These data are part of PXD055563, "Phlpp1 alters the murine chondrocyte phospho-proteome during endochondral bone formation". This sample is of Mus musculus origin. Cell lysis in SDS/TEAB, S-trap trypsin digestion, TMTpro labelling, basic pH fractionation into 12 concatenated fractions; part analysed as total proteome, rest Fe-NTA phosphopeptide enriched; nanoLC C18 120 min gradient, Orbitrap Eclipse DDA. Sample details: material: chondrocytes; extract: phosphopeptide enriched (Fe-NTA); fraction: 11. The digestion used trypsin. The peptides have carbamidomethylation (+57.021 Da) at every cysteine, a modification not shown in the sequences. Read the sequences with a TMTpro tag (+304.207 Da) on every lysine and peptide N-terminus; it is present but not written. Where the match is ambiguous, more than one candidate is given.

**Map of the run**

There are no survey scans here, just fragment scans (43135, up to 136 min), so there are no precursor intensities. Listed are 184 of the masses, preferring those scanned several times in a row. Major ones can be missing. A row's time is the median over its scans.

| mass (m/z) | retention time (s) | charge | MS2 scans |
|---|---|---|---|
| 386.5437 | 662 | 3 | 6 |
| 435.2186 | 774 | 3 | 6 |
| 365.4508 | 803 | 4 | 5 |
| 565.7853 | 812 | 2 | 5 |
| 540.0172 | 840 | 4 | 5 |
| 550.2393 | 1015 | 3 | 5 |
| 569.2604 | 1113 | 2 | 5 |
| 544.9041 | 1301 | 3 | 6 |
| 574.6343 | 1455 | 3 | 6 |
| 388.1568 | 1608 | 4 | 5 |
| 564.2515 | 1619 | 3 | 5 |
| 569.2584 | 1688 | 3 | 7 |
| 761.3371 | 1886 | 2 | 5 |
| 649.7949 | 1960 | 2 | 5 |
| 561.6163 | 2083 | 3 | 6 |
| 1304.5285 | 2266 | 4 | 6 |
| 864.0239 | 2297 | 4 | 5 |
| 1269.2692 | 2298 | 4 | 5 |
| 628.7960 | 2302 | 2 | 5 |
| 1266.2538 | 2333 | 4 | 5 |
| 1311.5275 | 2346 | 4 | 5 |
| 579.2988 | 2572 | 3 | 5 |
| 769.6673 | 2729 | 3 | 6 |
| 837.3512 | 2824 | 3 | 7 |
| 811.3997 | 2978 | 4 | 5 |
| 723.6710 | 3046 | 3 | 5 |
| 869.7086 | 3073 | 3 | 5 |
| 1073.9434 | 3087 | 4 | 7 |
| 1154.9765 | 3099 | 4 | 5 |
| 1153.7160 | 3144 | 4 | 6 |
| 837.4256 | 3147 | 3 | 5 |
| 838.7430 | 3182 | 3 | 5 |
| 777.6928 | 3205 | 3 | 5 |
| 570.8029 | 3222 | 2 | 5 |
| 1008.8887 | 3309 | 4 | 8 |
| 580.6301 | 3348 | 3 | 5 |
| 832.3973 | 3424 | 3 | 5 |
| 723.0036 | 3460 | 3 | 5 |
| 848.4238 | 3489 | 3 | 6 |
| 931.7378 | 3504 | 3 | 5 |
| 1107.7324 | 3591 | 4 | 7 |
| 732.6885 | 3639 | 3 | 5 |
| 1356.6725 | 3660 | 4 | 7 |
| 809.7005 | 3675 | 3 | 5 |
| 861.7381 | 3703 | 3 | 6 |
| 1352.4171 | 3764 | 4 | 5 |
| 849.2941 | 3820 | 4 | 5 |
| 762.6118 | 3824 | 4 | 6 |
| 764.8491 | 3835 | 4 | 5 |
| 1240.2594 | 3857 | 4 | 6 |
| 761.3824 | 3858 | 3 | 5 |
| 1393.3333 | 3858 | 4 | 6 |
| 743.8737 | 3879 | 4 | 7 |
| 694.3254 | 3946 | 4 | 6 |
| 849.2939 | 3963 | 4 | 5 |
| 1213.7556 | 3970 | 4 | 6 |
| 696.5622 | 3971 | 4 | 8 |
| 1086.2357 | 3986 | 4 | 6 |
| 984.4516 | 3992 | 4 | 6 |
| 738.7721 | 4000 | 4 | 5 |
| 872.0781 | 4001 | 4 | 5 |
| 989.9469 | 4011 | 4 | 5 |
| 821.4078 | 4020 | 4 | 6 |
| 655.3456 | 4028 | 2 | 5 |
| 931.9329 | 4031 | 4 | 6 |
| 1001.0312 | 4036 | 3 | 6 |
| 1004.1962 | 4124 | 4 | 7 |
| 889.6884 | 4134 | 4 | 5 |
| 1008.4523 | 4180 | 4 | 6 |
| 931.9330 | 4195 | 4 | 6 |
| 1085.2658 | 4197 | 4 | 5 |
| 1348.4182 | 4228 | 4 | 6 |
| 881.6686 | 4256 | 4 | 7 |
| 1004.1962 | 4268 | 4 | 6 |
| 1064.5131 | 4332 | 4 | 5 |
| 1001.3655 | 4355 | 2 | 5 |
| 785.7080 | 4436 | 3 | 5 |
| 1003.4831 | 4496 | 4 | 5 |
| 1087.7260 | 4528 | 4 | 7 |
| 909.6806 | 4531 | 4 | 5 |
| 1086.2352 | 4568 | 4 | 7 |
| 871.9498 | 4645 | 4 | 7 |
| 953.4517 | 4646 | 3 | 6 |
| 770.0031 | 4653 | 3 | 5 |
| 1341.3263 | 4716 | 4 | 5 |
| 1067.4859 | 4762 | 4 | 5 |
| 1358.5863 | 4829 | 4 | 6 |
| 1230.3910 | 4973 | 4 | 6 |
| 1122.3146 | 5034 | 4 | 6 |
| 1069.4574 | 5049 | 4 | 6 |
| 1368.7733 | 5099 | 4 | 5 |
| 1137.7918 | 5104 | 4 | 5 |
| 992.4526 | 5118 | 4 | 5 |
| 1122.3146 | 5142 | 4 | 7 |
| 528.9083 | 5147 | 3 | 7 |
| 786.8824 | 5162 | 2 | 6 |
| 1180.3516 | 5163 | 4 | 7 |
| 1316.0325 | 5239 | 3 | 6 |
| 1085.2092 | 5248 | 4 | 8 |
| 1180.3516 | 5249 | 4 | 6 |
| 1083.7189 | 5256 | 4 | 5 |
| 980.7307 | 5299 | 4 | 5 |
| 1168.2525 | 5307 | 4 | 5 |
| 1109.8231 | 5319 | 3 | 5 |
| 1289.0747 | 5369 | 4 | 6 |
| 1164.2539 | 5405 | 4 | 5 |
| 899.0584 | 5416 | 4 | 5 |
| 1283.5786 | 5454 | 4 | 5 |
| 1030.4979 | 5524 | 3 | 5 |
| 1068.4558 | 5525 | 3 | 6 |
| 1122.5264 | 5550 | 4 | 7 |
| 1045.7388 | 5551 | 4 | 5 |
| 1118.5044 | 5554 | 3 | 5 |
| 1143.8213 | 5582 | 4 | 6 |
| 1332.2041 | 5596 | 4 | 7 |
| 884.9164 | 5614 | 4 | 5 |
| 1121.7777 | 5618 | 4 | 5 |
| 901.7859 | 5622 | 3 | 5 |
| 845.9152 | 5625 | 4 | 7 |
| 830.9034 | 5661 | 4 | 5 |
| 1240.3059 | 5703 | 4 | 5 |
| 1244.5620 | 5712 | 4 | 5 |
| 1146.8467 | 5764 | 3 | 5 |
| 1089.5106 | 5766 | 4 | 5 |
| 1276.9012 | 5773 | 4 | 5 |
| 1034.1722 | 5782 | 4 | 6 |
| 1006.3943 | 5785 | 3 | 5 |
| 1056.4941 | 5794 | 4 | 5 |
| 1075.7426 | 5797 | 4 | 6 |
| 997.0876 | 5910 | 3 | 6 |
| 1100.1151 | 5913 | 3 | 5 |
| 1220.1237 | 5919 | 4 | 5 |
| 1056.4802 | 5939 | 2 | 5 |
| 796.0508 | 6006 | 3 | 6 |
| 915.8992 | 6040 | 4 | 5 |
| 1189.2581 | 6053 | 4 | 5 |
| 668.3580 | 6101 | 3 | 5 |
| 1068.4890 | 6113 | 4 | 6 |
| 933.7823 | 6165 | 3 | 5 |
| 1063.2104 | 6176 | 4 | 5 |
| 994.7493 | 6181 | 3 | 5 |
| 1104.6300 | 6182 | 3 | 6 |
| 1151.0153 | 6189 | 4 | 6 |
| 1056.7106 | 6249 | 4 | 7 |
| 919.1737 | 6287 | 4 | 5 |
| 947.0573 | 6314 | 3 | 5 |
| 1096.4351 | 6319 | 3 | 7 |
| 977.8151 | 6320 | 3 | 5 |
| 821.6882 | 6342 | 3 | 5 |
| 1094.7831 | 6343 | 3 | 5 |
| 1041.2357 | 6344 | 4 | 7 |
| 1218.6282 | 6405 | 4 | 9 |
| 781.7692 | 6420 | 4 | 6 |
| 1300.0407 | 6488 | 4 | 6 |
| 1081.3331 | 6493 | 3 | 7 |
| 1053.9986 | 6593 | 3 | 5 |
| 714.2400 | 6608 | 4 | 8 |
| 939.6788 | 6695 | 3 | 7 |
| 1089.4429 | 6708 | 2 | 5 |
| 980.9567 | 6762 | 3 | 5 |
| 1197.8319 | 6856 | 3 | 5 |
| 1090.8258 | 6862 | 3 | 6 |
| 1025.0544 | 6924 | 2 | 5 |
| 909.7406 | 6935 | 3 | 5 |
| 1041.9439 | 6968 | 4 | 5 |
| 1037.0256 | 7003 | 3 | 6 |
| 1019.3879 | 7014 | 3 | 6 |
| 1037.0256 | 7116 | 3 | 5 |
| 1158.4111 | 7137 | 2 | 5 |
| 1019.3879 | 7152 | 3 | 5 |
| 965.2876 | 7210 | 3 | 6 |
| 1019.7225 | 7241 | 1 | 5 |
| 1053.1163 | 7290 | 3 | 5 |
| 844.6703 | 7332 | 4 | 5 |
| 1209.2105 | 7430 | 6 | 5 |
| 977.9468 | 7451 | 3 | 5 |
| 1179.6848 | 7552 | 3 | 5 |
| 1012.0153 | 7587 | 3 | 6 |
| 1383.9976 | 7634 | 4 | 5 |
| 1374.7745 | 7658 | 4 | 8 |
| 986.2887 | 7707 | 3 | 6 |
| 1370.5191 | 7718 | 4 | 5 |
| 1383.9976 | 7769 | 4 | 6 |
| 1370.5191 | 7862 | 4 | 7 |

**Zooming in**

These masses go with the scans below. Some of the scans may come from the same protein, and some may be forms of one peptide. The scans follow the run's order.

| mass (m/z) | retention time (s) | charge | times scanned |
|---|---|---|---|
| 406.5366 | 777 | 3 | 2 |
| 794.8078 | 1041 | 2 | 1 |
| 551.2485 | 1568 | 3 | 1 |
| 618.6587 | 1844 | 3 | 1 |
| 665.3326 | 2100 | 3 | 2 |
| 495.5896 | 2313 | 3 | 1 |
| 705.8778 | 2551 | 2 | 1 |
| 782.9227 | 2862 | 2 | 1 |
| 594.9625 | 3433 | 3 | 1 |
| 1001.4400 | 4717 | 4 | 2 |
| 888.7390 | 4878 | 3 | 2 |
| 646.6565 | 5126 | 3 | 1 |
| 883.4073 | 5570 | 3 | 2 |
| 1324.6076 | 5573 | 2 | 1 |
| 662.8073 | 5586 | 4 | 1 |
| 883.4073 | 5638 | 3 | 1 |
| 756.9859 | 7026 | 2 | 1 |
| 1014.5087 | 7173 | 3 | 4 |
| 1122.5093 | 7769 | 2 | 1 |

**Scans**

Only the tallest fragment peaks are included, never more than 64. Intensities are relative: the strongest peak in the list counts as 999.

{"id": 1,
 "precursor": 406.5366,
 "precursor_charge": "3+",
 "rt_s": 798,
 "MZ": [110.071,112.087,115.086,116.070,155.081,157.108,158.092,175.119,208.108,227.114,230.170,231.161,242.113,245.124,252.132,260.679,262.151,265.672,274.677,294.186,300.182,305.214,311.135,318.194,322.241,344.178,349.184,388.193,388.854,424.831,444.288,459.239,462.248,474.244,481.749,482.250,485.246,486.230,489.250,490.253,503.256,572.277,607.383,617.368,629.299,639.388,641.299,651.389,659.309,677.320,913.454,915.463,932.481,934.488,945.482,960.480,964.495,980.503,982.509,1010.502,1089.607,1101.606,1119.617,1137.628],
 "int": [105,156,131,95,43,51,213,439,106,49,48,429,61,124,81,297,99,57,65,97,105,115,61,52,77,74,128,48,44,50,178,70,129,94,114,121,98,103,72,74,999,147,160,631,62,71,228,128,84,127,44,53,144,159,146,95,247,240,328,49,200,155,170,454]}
Matched peaks: 175.119 y(1) +R, 262.151 y(2) +S, 349.184 y(3) +S, 503.256 y(5) +PG, 252.132 y(5)^2, 231.161 b(1)^2 +R, 274.677 b(2)^2 +S, 157.108 y(1)-H2O, 158.092 y(1)-NH3, 245.124 y(2)-NH3, 388.193 y(4)-H2O, 485.246 y(5)-H2O, 486.230 y(5)-NH3, 572.277 y(6)-H3PO4, 659.309 y(7)-H3PO4, 265.672 b(2)-H2O^2, 617.368 b(3)-H3PO4, 242.113 int(PGS), 112.087 imm. R-NH3, 305.214 tag ion
Top candidate: RSS[Phospho]PGSSR
Reliability: 95%
Competing matches: RS[Phospho]SPGSSR (confidence 5%)

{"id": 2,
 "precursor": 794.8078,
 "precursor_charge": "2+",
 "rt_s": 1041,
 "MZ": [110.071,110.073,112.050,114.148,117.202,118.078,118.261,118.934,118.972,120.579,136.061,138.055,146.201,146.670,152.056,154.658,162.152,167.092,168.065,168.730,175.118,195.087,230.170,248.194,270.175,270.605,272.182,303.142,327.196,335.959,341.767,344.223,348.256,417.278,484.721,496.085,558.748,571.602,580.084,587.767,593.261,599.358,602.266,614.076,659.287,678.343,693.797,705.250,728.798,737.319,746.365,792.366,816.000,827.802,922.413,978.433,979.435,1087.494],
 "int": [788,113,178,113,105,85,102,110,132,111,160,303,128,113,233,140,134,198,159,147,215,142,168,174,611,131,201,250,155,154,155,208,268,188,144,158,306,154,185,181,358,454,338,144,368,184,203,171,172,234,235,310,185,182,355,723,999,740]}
Matched peaks: nothing assigned
Top candidate: unknown

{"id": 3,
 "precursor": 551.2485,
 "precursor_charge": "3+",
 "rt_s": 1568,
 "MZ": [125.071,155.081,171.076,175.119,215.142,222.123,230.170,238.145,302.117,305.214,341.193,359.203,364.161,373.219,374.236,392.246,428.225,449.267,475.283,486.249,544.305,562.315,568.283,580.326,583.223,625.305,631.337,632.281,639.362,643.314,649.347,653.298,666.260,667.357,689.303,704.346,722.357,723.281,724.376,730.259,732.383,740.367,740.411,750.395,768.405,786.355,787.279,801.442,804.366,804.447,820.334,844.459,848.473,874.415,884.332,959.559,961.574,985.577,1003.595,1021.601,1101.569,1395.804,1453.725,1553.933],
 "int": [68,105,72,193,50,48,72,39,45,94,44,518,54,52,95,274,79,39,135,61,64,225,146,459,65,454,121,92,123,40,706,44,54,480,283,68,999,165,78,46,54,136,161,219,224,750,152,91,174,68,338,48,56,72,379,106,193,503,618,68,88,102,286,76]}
Matched peaks: 175.119 y(1) +R, 359.203 y(3) +PS, 583.223 y(5) +GS[Phospho], 730.259 y(6) +M[Oxidation], 787.279 y(7) +G, 884.332 y(8) +P, 392.246 b(1) +S, 580.326 b(3) +TS, 667.357 b(4) +S, 768.405 b(5) +T, 341.193 y(3)-H2O, 428.225 y(4)-H3PO4, 632.281 y(6)-H3PO4, 666.260 y(6)-CH4SO, 689.303 y(7)-H3PO4, 723.281 y(7)-CH4SO, 786.355 y(8)-H3PO4, 820.334 y(8)-CH4SO, 475.283 b(2)-H2O, 562.315 b(3)-H2O, 649.347 b(4)-H2O, 750.395 b(5)-H2O, 639.362 a(4), 740.411 a(5), 155.081 int(PG), 302.117 int(PGM[Oxidation]), 305.214 tag ion
Top candidate: STSSTPGM[Oxidation]GS[Phospho]PSR
Reliability: 98%

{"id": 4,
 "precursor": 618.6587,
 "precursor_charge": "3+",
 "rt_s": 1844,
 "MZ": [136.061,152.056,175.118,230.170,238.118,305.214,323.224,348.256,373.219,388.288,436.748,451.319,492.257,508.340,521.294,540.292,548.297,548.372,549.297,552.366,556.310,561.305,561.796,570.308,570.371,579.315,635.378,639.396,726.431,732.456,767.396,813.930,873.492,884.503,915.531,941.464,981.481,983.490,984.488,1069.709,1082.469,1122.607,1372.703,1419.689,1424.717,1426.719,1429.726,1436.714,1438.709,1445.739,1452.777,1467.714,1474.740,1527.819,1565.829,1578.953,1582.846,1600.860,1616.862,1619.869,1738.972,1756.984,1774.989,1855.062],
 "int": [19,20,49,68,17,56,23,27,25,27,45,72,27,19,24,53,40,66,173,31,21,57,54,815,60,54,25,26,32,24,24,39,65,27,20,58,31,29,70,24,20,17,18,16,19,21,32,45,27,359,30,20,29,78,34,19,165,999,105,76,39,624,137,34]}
Matched peaks: 451.319 y(1) +K, 552.366 y(2) +T, 639.396 y(3) +S, 726.431 y(4) +S, 884.503 y(6) +AS, 635.378 b(3) +SSR, 561.305 y(9)-H3PO4^2, 436.748 b(6)-H3PO4^2, 305.214 tag ion
Top candidate: SSRPAS[Phospho]ASSSTK
Reliability: 90%

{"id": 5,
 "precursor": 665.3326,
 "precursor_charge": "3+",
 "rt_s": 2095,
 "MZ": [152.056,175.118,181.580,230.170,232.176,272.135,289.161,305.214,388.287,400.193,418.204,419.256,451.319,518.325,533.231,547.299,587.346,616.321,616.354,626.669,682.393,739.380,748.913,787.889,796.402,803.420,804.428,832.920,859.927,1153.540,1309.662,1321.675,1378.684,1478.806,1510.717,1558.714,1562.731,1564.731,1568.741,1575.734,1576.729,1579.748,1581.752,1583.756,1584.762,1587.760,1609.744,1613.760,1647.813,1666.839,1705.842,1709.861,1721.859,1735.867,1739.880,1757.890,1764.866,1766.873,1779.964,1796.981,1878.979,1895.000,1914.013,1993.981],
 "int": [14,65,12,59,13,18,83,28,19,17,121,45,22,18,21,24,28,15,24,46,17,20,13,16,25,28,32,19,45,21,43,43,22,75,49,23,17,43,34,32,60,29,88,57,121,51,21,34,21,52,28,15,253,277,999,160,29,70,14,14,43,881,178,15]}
Matched peaks: 175.118 y(1) +R, 289.161 y(2) +N, 418.204 y(3) +E, 533.231 y(4) +D, 547.299 y(6)^2 +QK, 1309.662 y(8) +SE, 1575.734 y(10) +VS[Phospho], 419.256 b(1) +N, 518.325 b(2) +V, 272.135 y(2)-NH3, 400.193 y(3)-H2O, 1378.684 y(9)-H3PO4, 1558.714 y(10)-NH3, 739.380 y(10)-H3PO4^2, 587.346 b(3)-H3PO4, 803.420 b(5)-H3PO4, 682.393 b(7)-H3PO4^2, 1478.806 b(8)-H3PO4, 804.428 b(9)-H3PO4^2, 1993.981 precursor, 305.214 tag ion, 1576.729 y(10) 13C
Top candidate: NVS[Phospho]SEQKDENR
Reliability: 95%

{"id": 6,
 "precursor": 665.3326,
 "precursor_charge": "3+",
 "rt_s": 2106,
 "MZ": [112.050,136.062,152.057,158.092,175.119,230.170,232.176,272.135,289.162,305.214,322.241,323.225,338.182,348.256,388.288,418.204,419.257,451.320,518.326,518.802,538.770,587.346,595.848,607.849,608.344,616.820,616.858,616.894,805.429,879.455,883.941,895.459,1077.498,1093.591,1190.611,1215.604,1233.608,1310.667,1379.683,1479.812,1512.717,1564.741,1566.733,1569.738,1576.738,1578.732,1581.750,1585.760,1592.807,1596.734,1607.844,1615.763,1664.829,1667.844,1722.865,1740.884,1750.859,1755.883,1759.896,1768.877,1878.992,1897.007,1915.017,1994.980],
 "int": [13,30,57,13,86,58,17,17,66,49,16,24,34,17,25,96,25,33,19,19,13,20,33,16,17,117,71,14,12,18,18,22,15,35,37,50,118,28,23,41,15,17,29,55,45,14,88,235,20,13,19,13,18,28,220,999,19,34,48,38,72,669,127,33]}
Same precursor as scan 5 and at about the same time. Shared peaks include scan 5's b(1), b(2), y(1), y(2) and y(3).
Matched peaks: 175.119 y(1) +R, 289.162 y(2) +N, 418.204 y(3) +E, 1093.591 y(6) +QKD, 419.257 b(1) +N, 518.326 b(2) +V, 158.092 y(1)-NH3, 272.135 y(2)-NH3, 587.346 b(3)-H3PO4, 1607.844 b(9)-H3PO4, 305.214 tag ion
Top candidate: NVS[Phospho]SEQKDENR
Reliability: 65%
Competing matches: NVSS[Phospho]EQKDENR (confidence 20%)

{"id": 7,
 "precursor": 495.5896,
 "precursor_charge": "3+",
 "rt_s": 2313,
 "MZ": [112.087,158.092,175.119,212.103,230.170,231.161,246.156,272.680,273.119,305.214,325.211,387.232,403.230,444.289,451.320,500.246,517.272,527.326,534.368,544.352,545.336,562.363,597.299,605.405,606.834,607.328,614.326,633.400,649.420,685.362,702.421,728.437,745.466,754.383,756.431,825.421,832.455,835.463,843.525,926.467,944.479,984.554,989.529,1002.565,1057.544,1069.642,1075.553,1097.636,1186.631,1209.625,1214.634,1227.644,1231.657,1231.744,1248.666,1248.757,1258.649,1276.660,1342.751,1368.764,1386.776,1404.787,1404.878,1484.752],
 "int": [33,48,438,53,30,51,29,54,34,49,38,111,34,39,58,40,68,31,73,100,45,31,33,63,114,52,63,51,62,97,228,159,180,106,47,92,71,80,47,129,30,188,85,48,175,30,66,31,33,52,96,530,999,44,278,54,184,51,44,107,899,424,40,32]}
Matched peaks: 175.119 y(1) +R, 403.230 y(3) +LD, 517.272 y(4) +N, 614.326 y(5) +P, 685.362 y(6) +A, 231.161 b(1)^2 +R, 562.363 b(2) +T, 633.400 b(3) +A, 158.092 y(1)-NH3, 273.119 y(2)-NH3, 500.246 y(4)-NH3, 597.299 y(5)-NH3, 754.383 y(7)-H3PO4, 825.421 y(8)-H3PO4, 926.467 y(9)-H3PO4, 544.352 b(2)-H2O, 545.336 b(2)-NH3, 272.680 b(2)-H2O^2, 702.421 b(4)-H3PO4, 387.232 b(5)-H3PO4^2, 984.554 b(7)-H3PO4, 1097.636 b(8)-H3PO4, 606.834 b(9)-H3PO4^2, 534.368 a(2), 605.405 a(3), 1484.752 precursor, 112.087 imm. R-NH3, 305.214 tag ion
Top candidate: RTAS[Phospho]APNLDR
Reliability: 99%

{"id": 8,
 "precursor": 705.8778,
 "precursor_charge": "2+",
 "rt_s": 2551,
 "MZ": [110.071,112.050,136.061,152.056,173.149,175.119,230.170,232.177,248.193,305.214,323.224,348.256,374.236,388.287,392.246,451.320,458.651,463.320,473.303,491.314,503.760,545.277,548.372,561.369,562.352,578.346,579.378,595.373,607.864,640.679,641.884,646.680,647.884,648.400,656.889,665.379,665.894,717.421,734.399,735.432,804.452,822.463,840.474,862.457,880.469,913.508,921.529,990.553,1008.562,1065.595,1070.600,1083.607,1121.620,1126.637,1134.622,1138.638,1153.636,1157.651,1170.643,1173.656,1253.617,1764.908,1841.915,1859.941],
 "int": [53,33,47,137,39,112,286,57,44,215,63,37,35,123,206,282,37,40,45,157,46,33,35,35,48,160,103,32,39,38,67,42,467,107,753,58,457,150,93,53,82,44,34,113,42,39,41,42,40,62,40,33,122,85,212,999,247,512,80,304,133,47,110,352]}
Matched peaks: 451.320 y(1) +K, 579.378 y(2) +Q, 392.246 b(1) +S, 491.314 b(2) +V, 578.346 b(3) +S, 665.379 b(4) +S, 561.369 y(2)-H2O, 562.352 y(2)-NH3, 648.400 y(3)-H3PO4, 735.432 y(4)-H3PO4, 822.463 y(5)-H3PO4, 921.529 y(6)-H3PO4, 473.303 b(2)-H2O, 734.399 b(5)-H3PO4, 862.457 b(6)-H3PO4, 463.320 a(2), 656.889 precursor-H3PO4^2, 305.214 tag ion
Top candidate: SVSSS[Phospho]QK
Reliability: 98%

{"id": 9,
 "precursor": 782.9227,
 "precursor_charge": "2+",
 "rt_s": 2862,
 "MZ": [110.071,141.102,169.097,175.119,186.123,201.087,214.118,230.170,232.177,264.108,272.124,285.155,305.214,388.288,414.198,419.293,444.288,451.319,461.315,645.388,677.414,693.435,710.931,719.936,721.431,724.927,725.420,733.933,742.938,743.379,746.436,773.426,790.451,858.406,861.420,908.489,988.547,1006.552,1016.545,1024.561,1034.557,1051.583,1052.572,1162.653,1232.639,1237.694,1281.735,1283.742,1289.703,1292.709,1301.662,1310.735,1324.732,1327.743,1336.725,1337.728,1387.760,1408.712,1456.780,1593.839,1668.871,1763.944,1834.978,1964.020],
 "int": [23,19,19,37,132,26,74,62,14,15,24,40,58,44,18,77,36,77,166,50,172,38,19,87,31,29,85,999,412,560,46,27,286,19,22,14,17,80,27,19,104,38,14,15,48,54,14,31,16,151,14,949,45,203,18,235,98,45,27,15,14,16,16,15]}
Matched peaks: 451.319 y(1) +K, 677.414 y(3) +PE, 461.315 b(1) +R, 721.431 b(3) +PY, 746.436 y(4)-H3PO4, 414.198 y(4)-NH3^2, 1006.552 y(6)-H3PO4, 790.451 b(4)-H3PO4, 1016.545 b(6)-H3PO4, 693.435 a(3), 733.933 precursor-H3PO4^2, 305.214 tag ion
Top candidate: RPYS[Phospho]PEK
Reliability: 95%

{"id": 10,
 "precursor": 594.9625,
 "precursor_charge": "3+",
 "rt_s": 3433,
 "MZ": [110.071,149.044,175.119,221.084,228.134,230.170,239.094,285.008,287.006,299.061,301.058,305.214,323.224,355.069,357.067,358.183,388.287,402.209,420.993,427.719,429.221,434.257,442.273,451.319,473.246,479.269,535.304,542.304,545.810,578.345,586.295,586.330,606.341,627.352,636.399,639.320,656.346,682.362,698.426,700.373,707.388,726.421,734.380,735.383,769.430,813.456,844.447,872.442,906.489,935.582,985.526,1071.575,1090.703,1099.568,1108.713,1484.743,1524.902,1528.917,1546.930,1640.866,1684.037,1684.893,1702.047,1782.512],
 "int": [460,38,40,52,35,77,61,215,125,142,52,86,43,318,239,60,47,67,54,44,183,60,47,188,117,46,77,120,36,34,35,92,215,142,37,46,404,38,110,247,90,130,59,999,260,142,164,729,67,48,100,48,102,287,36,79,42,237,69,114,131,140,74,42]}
Matched peaks: 175.119 y(1) +R, 434.257 b(1) +E, 535.304 b(2) +T, 606.341 b(3) +A, 735.383 b(4) +E, 872.442 b(5) +H, 985.526 b(6) +L, 1099.568 b(7) +N, 402.209 y(4)-H3PO4, 473.246 y(5)-H3PO4, 586.330 y(6)-H3PO4, 700.373 y(7)-H3PO4, 813.456 y(8)-H3PO4, 427.719 b(5)-H2O^2, 578.345 a(3), 707.388 a(4), 844.447 a(5), 1071.575 a(7), 228.134 int(LN), 110.071 imm. H, 305.214 tag ion
Top candidate: ETAEHLNLAGTS[Phospho]R
Reliability: 65%
Competing matches: ETAEHLNLAGT[Phospho]SR (confidence 35%)

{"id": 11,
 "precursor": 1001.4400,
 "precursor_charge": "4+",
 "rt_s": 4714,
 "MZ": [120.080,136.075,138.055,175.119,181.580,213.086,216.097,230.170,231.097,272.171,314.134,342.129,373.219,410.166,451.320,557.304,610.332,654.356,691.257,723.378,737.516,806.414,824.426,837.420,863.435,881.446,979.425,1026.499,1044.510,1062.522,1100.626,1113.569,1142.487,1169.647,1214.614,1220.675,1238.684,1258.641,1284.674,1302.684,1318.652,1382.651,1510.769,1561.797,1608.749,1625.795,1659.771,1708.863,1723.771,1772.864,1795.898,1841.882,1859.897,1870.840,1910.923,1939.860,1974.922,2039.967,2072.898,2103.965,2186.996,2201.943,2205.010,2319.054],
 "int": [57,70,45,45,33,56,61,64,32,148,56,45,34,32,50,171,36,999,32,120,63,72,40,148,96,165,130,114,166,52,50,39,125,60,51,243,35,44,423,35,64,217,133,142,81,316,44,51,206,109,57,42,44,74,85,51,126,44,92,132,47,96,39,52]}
Matched peaks: 175.119 y(1) +R, 272.171 y(2) +P, 373.219 y(3) +T, 557.304 y(5) +PS, 654.356 y(6) +P, 979.425 y(9) +GTS[Phospho], 1142.487 y(10) +Y, 737.516 b(1) +K, 1100.626 b(4) +SM[Oxidation]E, 1382.651 b(6) +S[Phospho]D, 1608.749 b(8) +PE, 1723.771 b(9) +D, 1870.840 b(10) +F, 2072.898 b(12) +SD, 2201.943 b(13) +E, 723.378 y(7)-H3PO4, 824.426 y(8)-H3PO4, 881.446 y(9)-H3PO4, 1044.510 y(10)-H3PO4, 1258.641 y(12)-H3PO4, 1169.647 b(5)-H3PO4, 1284.674 b(6)-H3PO4, 1318.652 b(6)-CH4SO, 1510.769 b(8)-H3PO4, 1625.795 b(9)-H3PO4, 1659.771 b(9)-CH4SO, 1772.864 b(10)-H3PO4, 1859.897 b(11)-H3PO4, 1939.860 b(11)-H2O, 1974.922 b(12)-H3PO4, 2103.965 b(13)-H3PO4, 2205.010 b(14)-H3PO4, 2319.054 b(15)-H3PO4, 213.086 int(DP), 216.097 int(TN), 231.097 int(ET), 342.129 int(DPE), 691.257 int(PEDFSD), 120.080 imm. F, 136.075 imm. Y
Top candidate: KSM[Oxidation]ES[Phospho]DPEDFSDETNTETLYGTS[Phospho]PPSTPR
Reliability: 90%
Competing matches: KS[Phospho]M[Oxidation]ESDPEDFSDETNTETLYGTS[Phospho]PPSTPR (confidence 10%)

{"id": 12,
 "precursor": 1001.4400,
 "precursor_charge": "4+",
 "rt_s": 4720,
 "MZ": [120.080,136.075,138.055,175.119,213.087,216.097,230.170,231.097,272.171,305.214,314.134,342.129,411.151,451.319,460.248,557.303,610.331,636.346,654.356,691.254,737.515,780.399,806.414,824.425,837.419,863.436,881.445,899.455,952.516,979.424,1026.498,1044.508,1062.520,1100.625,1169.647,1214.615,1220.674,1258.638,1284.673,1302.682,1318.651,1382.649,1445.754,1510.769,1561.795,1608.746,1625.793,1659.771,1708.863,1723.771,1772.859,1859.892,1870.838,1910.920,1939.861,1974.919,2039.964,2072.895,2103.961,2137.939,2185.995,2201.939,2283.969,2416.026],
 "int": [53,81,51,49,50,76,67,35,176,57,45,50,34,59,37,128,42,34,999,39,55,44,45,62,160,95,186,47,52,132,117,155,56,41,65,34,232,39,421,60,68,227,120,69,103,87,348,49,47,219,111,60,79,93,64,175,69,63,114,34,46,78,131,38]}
Same precursor as scan 11 and at about the same time. Recurring here: that scan's b(10), b(12), b(13), y(1), y(2), y(5), y(6) and y(9).
Matched peaks: 175.119 y(1) +R, 272.171 y(2) +P, 460.248 y(4) +ST, 557.303 y(5) +P, 654.356 y(6) +P, 979.424 y(9) +GTS[Phospho], 737.515 b(1) +K, 1100.625 b(4) +SM[Oxidation]E, 1382.649 b(6) +S[Phospho]D, 1608.746 b(8) +PE, 1723.771 b(9) +D, 1870.838 b(10) +F, 2072.895 b(12) +SD, 2201.939 b(13) +E, 636.346 y(6)-H2O, 824.425 y(8)-H3PO4, 881.445 y(9)-H3PO4, 1044.508 y(10)-H3PO4, 1258.638 y(12)-H3PO4, 1169.647 b(5)-H3PO4, 1284.673 b(6)-H3PO4, 1318.651 b(6)-CH4SO, 1510.769 b(8)-H3PO4, 1625.793 b(9)-H3PO4, 1659.771 b(9)-CH4SO, 1772.859 b(10)-H3PO4, 1859.892 b(11)-H3PO4, 1939.861 b(11)-H2O, 1974.919 b(12)-H3PO4, 2103.961 b(13)-H3PO4, 2137.939 b(13)-CH4SO, 213.087 int(DP), 216.097 int(TN), 231.097 int(ET), 342.129 int(DPE), 691.254 int(PEDFSD), 120.080 imm. F, 136.075 imm. Y, 305.214 tag ion
Top candidate: KSM[Oxidation]ES[Phospho]DPEDFSDETNTETLYGTS[Phospho]PPSTPR
Reliability: 80%
Competing matches: KS[Phospho]M[Oxidation]ESDPEDFSDETNTETLYGTS[Phospho]PPSTPR (confidence 5%); KSM[Oxidation]ES[Phospho]DPEDFSDETNTETLYGT[Phospho]SPPSTPR (confidence 5%)

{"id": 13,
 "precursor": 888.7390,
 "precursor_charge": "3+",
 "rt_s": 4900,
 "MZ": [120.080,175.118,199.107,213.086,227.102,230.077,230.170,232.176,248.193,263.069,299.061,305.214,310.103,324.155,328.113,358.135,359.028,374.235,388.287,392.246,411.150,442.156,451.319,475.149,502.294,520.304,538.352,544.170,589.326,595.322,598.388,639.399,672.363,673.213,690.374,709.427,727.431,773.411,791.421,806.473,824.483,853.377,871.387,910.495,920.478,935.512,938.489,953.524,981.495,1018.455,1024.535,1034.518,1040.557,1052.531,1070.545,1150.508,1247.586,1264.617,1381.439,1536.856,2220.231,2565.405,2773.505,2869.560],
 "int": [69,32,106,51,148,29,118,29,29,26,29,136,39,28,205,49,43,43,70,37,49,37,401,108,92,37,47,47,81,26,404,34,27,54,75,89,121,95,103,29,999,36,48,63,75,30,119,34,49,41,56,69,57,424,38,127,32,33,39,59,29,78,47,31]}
Matched peaks: 451.319 y(1) +K, 598.388 y(2) +F, 727.431 y(3) +E, 824.483 y(4) +P, 953.524 y(5) +E, 1040.557 y(6) +S, 392.246 b(1) +S, 520.304 b(2) +Q, 1150.508 b(7), 806.473 y(4)-H2O, 935.512 y(5)-H2O, 502.294 b(2)-H2O, 589.326 b(3)-H3PO4, 690.374 b(4)-H3PO4, 791.421 b(5)-H3PO4, 871.387 b(5)-H2O, 938.489 b(6)-H3PO4, 1018.455 b(6)-H2O, 1052.531 b(7)-H3PO4, 1264.617 b(9)-H3PO4, 199.107 int(EP-CO), 213.086 int(PD), 227.102 int(EP), 263.069 int(DM[Oxidation]), 328.113 int(PDD), 442.156 int(NPDD), 475.149 int(PDDM[Oxidation]), 120.080 imm. F, 305.214 tag ion
Top candidate: SQS[Phospho]TTFNPDDM[Oxidation]SEPEFK
Reliability: 85%
Competing matches: SQST[Phospho]TFNPDDM[Oxidation]SEPEFK (confidence 10%)

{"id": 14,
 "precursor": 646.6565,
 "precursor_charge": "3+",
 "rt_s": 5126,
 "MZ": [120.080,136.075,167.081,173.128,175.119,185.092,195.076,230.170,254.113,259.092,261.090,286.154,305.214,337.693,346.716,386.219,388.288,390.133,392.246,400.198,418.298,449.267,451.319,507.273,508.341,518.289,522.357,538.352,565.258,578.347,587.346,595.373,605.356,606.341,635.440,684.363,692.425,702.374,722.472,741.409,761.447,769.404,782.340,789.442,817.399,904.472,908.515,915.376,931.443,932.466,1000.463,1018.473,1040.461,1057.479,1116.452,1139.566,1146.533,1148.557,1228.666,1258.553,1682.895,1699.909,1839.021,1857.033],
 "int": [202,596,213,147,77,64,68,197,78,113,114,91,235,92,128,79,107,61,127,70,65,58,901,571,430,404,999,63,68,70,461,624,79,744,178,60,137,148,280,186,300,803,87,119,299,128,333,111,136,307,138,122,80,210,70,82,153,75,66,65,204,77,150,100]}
Matched peaks: 451.319 y(1) +K, 508.341 y(2) +G, 595.373 y(3) +S, 692.425 y(4) +P, 346.716 y(4)^2, 392.246 b(1) +S, 507.273 b(2) +D, 606.341 b(3) +V, 769.404 b(4) +Y, 932.466 b(5) +Y, 761.447 y(5)-H3PO4, 908.515 y(6)-H3PO4, 1148.557 b(7)-H3PO4, 578.347 a(3), 741.409 a(4), 904.472 a(5), 167.081 int(PS-H2O), 185.092 int(PS), 120.080 imm. F, 136.075 imm. Y, 305.214 tag ion
Top candidate: SDVYYFS[Phospho]PSGK
Reliability: 99%

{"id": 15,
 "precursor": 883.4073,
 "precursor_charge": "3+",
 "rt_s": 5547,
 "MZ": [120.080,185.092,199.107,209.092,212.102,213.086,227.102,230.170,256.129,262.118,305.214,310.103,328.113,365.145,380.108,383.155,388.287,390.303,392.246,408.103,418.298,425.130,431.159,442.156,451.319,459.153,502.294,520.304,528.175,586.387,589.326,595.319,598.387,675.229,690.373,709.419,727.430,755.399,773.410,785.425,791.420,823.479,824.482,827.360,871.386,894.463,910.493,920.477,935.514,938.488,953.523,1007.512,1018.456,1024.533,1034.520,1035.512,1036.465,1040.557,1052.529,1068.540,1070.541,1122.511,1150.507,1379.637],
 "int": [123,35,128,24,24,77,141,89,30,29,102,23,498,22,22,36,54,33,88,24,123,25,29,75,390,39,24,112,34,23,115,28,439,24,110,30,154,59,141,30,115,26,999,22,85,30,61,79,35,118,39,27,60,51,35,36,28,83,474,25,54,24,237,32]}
Compared with scan 13, the neutral mass is about 16.00 Da lighter. Shared peaks include scan 13's b(2), b(7), y(1), y(2), y(3), y(4), y(5) and y(6).
Matched peaks: 451.319 y(1) +K, 598.387 y(2) +F, 727.430 y(3) +E, 824.482 y(4) +P, 953.523 y(5) +E, 1040.557 y(6) +S, 392.246 b(1) +S, 520.304 b(2) +Q, 1036.465 b(6), 1150.507 b(7) +N, 709.419 y(3)-H2O, 935.514 y(5)-H2O, 502.294 b(2)-H2O, 589.326 b(3)-H3PO4, 690.373 b(4)-H3PO4, 791.420 b(5)-H3PO4, 871.386 b(5)-H2O, 938.488 b(6)-H3PO4, 1018.456 b(6)-H2O, 1052.529 b(7)-H3PO4, 1379.637 b(10)-H3PO4, 1122.511 a(7), 185.092 int(PD-CO), 199.107 int(EP-CO), 209.092 int(EP-H2O), 212.102 int(NP), 213.086 int(PD), 227.102 int(EP), 262.118 int(FN), 328.113 int(PDD), 442.156 int(NPDD), 459.153 int(PDDM), 675.229 int(PDDMSE), 120.080 imm. F, 305.214 tag ion
Top candidate: SQS[Phospho]TTFNPDDMSEPEFK
Reliability: 80%
Competing matches: SQST[Phospho]TFNPDDMSEPEFK (confidence 15%)

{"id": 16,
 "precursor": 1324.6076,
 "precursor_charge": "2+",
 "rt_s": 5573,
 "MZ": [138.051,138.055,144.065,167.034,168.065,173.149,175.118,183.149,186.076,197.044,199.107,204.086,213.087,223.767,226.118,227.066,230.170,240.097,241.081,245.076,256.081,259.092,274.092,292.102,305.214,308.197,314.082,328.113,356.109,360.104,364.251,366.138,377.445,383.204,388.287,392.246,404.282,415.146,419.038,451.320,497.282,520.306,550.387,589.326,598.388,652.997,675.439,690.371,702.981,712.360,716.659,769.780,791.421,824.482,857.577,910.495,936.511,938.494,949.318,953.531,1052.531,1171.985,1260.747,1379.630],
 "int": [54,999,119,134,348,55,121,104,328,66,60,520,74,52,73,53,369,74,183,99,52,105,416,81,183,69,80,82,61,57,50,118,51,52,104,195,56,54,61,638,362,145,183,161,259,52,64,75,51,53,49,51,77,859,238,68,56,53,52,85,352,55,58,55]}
Compared with scan 13, this peptide measures about 15.99 Da lighter. The peaks in common include scan 13's b(1), b(2), y(1), y(2), y(4) and y(5).
Matched peaks: 451.320 y(1) +K, 598.388 y(2) +F, 824.482 y(4) +PE, 953.531 y(5) +E, 392.246 b(1) +S, 520.306 b(2) +Q, 589.326 b(3)-H3PO4, 690.371 b(4)-H3PO4, 791.421 b(5)-H3PO4, 938.494 b(6)-H3PO4, 1052.531 b(7)-H3PO4, 1379.630 b(10)-H3PO4, 364.251 a(1), 328.113 int(PDD), 305.214 tag ion
Top candidate: SQS[Phospho]TTFNPDDMSEPEFK
Reliability: 65%
Competing matches: SQST[Phospho]TFNPDDMSEPEFK (confidence 20%); SQSTT[Phospho]FNPDDMSEPEFK (confidence 15%)

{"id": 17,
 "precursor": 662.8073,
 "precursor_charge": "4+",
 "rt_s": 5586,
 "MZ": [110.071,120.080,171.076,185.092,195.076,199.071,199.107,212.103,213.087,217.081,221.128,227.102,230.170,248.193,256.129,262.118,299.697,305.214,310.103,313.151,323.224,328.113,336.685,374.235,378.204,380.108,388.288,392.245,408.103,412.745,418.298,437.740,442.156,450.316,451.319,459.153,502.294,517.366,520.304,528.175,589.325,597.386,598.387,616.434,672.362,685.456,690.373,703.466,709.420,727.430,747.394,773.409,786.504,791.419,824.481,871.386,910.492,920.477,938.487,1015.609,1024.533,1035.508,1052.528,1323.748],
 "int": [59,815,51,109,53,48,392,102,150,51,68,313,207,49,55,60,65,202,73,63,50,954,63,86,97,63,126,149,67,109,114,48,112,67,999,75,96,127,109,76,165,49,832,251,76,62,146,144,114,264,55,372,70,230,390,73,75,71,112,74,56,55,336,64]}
Relative to scan 13, the neutral mass is about 16.00 Da lighter. The peaks in common include scan 13's b(1), b(2), y(1), y(2), y(3) and y(4).
Matched peaks: 451.319 y(1) +K, 598.387 y(2) +F, 299.697 y(2)^2, 727.430 y(3) +E, 824.481 y(4) +P, 412.745 y(4)^2, 392.245 b(1) +S, 520.304 b(2) +Q, 709.420 y(3)-H2O, 502.294 b(2)-H2O, 589.325 b(3)-H3PO4, 690.373 b(4)-H3PO4, 791.419 b(5)-H3PO4, 871.386 b(5)-H2O, 938.487 b(6)-H3PO4, 1052.528 b(7)-H3PO4, 185.092 int(PD-CO), 199.071 int(SE-H2O), 199.107 int(EP-CO), 212.103 int(NP), 213.087 int(PD), 217.081 int(SE), 227.102 int(EP), 262.118 int(FN), 328.113 int(PDD), 442.156 int(NPDD), 459.153 int(PDDM), 120.080 imm. F, 305.214 tag ion
Top candidate: SQS[Phospho]TTFNPDDMSEPEFK
Reliability: 90%
Competing matches: SQST[Phospho]TFNPDDMSEPEFK (confidence 5%)

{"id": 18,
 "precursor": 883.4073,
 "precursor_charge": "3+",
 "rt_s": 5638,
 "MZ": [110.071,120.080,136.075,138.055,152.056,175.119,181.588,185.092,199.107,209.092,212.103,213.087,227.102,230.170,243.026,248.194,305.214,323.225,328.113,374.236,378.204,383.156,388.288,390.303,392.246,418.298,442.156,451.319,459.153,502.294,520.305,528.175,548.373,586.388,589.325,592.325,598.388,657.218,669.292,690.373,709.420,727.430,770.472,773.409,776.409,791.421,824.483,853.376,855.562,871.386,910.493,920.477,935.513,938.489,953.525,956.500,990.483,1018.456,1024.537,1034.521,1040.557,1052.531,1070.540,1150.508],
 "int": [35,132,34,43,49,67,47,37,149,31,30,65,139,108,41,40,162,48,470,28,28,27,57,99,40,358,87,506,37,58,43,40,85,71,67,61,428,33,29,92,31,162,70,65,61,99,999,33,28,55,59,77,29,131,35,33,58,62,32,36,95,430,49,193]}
Same neutral mass as scan 17, at another charge. Recurring here: that scan's b(1), b(2), y(1), y(2), y(3) and y(4).
Matched peaks: 451.319 y(1) +K, 598.388 y(2) +F, 727.430 y(3) +E, 824.483 y(4) +P, 953.525 y(5) +E, 1040.557 y(6) +S, 392.246 b(1) +S, 520.305 b(2) +Q, 1150.508 b(7), 709.420 y(3)-H2O, 935.513 y(5)-H2O, 502.294 b(2)-H2O, 589.325 b(3)-H3PO4, 669.292 b(3)-H2O, 690.373 b(4)-H3PO4, 791.421 b(5)-H3PO4, 871.386 b(5)-H2O, 938.489 b(6)-H3PO4, 1018.456 b(6)-H2O, 1052.531 b(7)-H3PO4, 185.092 int(PD-CO), 199.107 int(EP-CO), 209.092 int(EP-H2O), 212.103 int(NP), 213.087 int(PD), 227.102 int(EP), 328.113 int(PDD), 442.156 int(NPDD), 459.153 int(PDDM), 120.080 imm. F, 305.214 tag ion
Top candidate: SQS[Phospho]TTFNPDDMSEPEFK
Reliability: 85%
Competing matches: SQST[Phospho]TFNPDDMSEPEFK (confidence 10%)

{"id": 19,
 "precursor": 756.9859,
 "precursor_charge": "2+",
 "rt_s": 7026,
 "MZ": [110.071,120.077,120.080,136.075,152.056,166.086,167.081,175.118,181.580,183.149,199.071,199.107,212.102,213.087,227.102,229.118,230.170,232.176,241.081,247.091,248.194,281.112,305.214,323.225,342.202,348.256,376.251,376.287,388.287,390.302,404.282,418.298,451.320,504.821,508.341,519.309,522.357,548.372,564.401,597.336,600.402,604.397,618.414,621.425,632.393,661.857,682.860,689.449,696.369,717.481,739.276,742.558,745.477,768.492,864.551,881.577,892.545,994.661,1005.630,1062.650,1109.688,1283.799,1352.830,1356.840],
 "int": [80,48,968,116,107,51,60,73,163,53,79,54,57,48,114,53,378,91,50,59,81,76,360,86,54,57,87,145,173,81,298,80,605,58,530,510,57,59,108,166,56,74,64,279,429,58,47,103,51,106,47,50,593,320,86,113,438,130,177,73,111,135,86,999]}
Matched peaks: 451.320 y(1) +K, 508.341 y(2) +G, 621.425 y(3) +L, 768.492 y(4) +F, 881.577 y(5) +L, 994.661 y(6) +L, 1109.688 y(7) +D, 404.282 b(1) +V, 519.309 b(2) +D, 632.393 b(3) +L, 745.477 b(4) +L, 892.545 b(5) +F, 1005.630 b(6) +L, 1062.650 b(7) +G, 864.551 y(5)-NH3, 376.287 a(1), 604.397 a(3), 717.481 a(4), 229.118 int(DL), 342.202 int(DLL), 120.080 imm. F, 305.214 tag ion
Top candidate: VDLLFLGK
Reliability: 99%

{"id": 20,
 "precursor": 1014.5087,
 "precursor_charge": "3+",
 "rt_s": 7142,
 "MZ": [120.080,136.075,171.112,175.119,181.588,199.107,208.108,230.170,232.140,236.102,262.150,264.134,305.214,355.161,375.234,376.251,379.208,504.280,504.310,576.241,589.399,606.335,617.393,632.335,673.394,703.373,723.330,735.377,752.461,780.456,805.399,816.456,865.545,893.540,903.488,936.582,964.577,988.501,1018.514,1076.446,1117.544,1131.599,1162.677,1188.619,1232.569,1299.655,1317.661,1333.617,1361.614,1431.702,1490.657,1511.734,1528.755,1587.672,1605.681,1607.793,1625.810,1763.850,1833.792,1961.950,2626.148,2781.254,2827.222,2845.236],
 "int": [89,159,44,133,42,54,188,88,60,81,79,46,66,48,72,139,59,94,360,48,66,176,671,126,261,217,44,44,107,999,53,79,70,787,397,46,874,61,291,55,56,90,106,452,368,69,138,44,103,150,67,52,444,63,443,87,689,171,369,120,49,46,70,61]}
Matched peaks: 175.119 y(1) +R, 262.150 y(2) +S, 375.234 y(3) +L, 504.280 y(4) +E, 632.335 y(5) +Q, 703.373 y(6) +A, 816.456 y(7) +L, 903.488 y(8) +S, 1018.514 y(9) +D, 1131.599 y(10) +L, 1188.619 y(11) +G, 1317.661 y(12) +E, 1431.702 y(13) +N, 1528.755 y(14) +P, 1625.810 y(15) +P, 376.251 b(1) +A, 504.310 b(2) +Q, 617.393 b(3) +L, 780.456 b(4) +Y, 893.540 b(5) +L, 964.577 b(6) +A, 1162.677 b(8) +PT, 1299.655 y(12)-H2O, 1511.734 y(14)-NH3, 1607.793 y(15)-H2O, 589.399 a(3), 752.461 a(4), 865.545 a(5), 936.582 a(6), 171.112 int(GL), 199.107 int(PT), 136.075 imm. Y, 305.214 tag ion
Top candidate: AQLYLAPTSS[Phospho]PPNEGLDSLAQELSR
Reliability: 85%
Competing matches: AQLYLAPTS[Phospho]SPPNEGLDSLAQELSR (confidence 15%)

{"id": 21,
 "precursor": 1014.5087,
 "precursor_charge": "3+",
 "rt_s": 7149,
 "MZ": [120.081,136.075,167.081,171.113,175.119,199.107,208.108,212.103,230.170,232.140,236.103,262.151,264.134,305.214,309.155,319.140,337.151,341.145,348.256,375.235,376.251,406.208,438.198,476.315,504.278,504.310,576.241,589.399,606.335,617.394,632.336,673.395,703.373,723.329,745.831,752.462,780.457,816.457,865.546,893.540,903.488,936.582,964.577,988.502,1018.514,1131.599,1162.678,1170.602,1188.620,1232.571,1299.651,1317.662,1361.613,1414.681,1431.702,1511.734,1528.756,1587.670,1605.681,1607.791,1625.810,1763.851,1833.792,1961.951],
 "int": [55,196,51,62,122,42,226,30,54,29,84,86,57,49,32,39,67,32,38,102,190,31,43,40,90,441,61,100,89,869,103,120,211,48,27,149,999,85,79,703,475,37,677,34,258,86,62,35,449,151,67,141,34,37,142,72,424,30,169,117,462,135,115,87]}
Same precursor as scan 20 and at about the same time. The peaks in common include scan 20's y(8), y(9), y(10), y(11), y(12), y(13), y(14) and y(15).
Matched peaks: 175.119 y(1) +R, 262.151 y(2) +S, 375.235 y(3) +L, 504.278 y(4) +E, 632.336 y(5) +Q, 703.373 y(6) +A, 816.457 y(7) +L, 903.488 y(8) +S, 1018.514 y(9) +D, 1131.599 y(10) +L, 1188.620 y(11) +G, 1317.662 y(12) +E, 1431.702 y(13) +N, 1528.756 y(14) +P, 1625.810 y(15) +P, 376.251 b(1) +A, 504.310 b(2) +Q, 617.394 b(3) +L, 780.457 b(4) +Y, 893.540 b(5) +L, 964.577 b(6) +A, 1162.678 b(8) +PT, 1170.602 y(11)-H2O, 1299.651 y(12)-H2O, 1414.681 y(13)-NH3, 1511.734 y(14)-NH3, 1607.791 y(15)-H2O, 348.256 a(1), 476.315 a(2), 589.399 a(3), 752.462 a(4), 865.546 a(5), 936.582 a(6), 171.113 int(GL), 199.107 int(PT), 212.103 int(PN), 309.155 int(PPN), 341.145 int(PNE), 438.198 int(PPNE), 136.075 imm. Y, 305.214 tag ion
Top candidate: AQLYLAPTSS[Phospho]PPNEGLDSLAQELSR
Reliability: 85%
Competing matches: AQLYLAPTS[Phospho]SPPNEGLDSLAQELSR (confidence 15%)

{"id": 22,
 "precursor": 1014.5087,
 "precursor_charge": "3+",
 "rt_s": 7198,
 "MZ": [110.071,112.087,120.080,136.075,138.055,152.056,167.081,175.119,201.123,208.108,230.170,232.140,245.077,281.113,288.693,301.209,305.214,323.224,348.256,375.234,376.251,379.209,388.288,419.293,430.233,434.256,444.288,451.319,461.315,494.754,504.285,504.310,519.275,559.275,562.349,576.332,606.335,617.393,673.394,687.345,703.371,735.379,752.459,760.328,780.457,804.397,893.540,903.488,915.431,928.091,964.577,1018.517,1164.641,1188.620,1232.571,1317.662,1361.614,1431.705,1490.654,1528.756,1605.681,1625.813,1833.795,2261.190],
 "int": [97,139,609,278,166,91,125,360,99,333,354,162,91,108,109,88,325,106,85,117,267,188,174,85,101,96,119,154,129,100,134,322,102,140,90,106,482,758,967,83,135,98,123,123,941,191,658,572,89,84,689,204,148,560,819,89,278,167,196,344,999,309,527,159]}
Same precursor as scan 20. Recurring here: that scan's y(6), y(8), y(9), y(11), y(12), y(13), y(14) and y(15).
Matched peaks: 175.119 y(1) +R, 375.234 y(3) +LS, 703.371 y(6) +AQE, 903.488 y(8) +SL, 1018.517 y(9) +D, 1188.620 y(11) +GL, 1317.662 y(12) +E, 1431.705 y(13) +N, 1528.756 y(14) +P, 1625.813 y(15) +P, 376.251 b(1) +A, 504.310 b(2) +Q, 617.393 b(3) +L, 780.457 b(4) +Y, 893.540 b(5) +L, 964.577 b(6) +A, 804.397 y(15)-H2O^2, 348.256 a(1), 752.459 a(4), 201.123 int(SL), 112.087 imm. R-NH3, 136.075 imm. Y, 305.214 tag ion
Top candidate: AQLYLAPTSS[Phospho]PPNEGLDSLAQELSR
Reliability: 70%
Competing matches: AQLYLAPTS[Phospho]SPPNEGLDSLAQELSR (confidence 15%); AQLYLAPT[Phospho]SSPPNEGLDSLAQELSR (confidence 10%)

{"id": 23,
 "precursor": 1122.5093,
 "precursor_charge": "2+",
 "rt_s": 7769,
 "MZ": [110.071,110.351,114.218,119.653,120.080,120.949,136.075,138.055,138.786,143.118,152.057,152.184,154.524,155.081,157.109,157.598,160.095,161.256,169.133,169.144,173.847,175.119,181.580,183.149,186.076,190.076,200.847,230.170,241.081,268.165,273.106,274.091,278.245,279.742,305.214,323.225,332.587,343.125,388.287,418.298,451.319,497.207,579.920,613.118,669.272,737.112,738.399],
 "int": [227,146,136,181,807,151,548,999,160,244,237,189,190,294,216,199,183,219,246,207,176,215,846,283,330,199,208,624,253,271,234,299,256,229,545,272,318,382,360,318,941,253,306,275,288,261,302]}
Matched peaks: nothing assigned
Top candidate: none found

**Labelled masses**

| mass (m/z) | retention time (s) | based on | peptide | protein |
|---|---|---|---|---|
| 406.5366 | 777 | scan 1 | RSS[Phospho]PGSSR (site uncertain) | Ncoa6 |
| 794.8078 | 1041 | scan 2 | not assigned | - |
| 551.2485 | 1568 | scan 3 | STSSTPGM[Oxidation]GS[Phospho]PSR | Ppfibp1 |
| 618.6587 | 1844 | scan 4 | SSRPAS[Phospho]ASSSTK | Ncoa6 |
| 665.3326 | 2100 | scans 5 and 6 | NVS[Phospho]SEQKDENR | Mark3 |
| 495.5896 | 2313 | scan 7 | RTAS[Phospho]APNLDR | a variant or close relative of Ppfibp1 |
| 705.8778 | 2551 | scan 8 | SVSSS[Phospho]QK | Mark3 |
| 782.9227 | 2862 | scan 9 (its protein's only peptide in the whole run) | RPYS[Phospho]PEK | Ncbp3 (rests on one peptide) |
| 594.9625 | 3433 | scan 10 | ETAEHLNLAGTS[Phospho]R (site uncertain) | Ppfibp1 |
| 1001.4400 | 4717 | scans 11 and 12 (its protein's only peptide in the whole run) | KSM[Oxidation]ES[Phospho]DPEDFSDETNTETLYGTS[Phospho]PPSTPR (site uncertain) | Map3k4 (rests on one peptide) |
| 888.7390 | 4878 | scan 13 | SQS[Phospho]TTFNPDDM[Oxidation]SEPEFK (site uncertain) | Ppfibp1 |
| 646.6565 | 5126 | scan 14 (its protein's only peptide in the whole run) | SDVYYFS[Phospho]PSGK | Mbd2 (rests on one peptide) |
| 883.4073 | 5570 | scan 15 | SQS[Phospho]TTFNPDDMSEPEFK (site uncertain) | Ppfibp1 |
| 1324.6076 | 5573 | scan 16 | SQS[Phospho]TTFNPDDMSEPEFK (site uncertain) | Ppfibp1 |
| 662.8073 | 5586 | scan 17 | SQS[Phospho]TTFNPDDMSEPEFK (site uncertain) | Ppfibp1 |
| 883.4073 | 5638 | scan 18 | SQS[Phospho]TTFNPDDMSEPEFK (site uncertain) | Ppfibp1 |
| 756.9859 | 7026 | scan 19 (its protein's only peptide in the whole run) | VDLLFLGK | Etfb (rests on one peptide) |
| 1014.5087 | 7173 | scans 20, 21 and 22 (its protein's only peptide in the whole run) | AQLYLAPTSS[Phospho]PPNEGLDSLAQELSR (site uncertain) | Cntrob (rests on one peptide) |
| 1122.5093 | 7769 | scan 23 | not assigned | - |

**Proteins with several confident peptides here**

- Scans 1 and 4: 2 peptides of Nuclear receptor coactivator 6 (Ncoa6, Q9JL19). These scans cover residues 1335-1342 and 2042-2053 of its 2067 residues.
- Scans 3, 7, 10, 13, 15, 16, 17 and 18: 4 peptides of Liprin-beta-1 (Ppfibp1, Q8C8U0) or of its close relatives.
- Scans 5, 6 and 8: 2 peptides of MAP/microtubule affinity-regulating kinase 3 (Mark3, Q03141). These scans cover residues 408-414 and 641-651 of its 753 residues.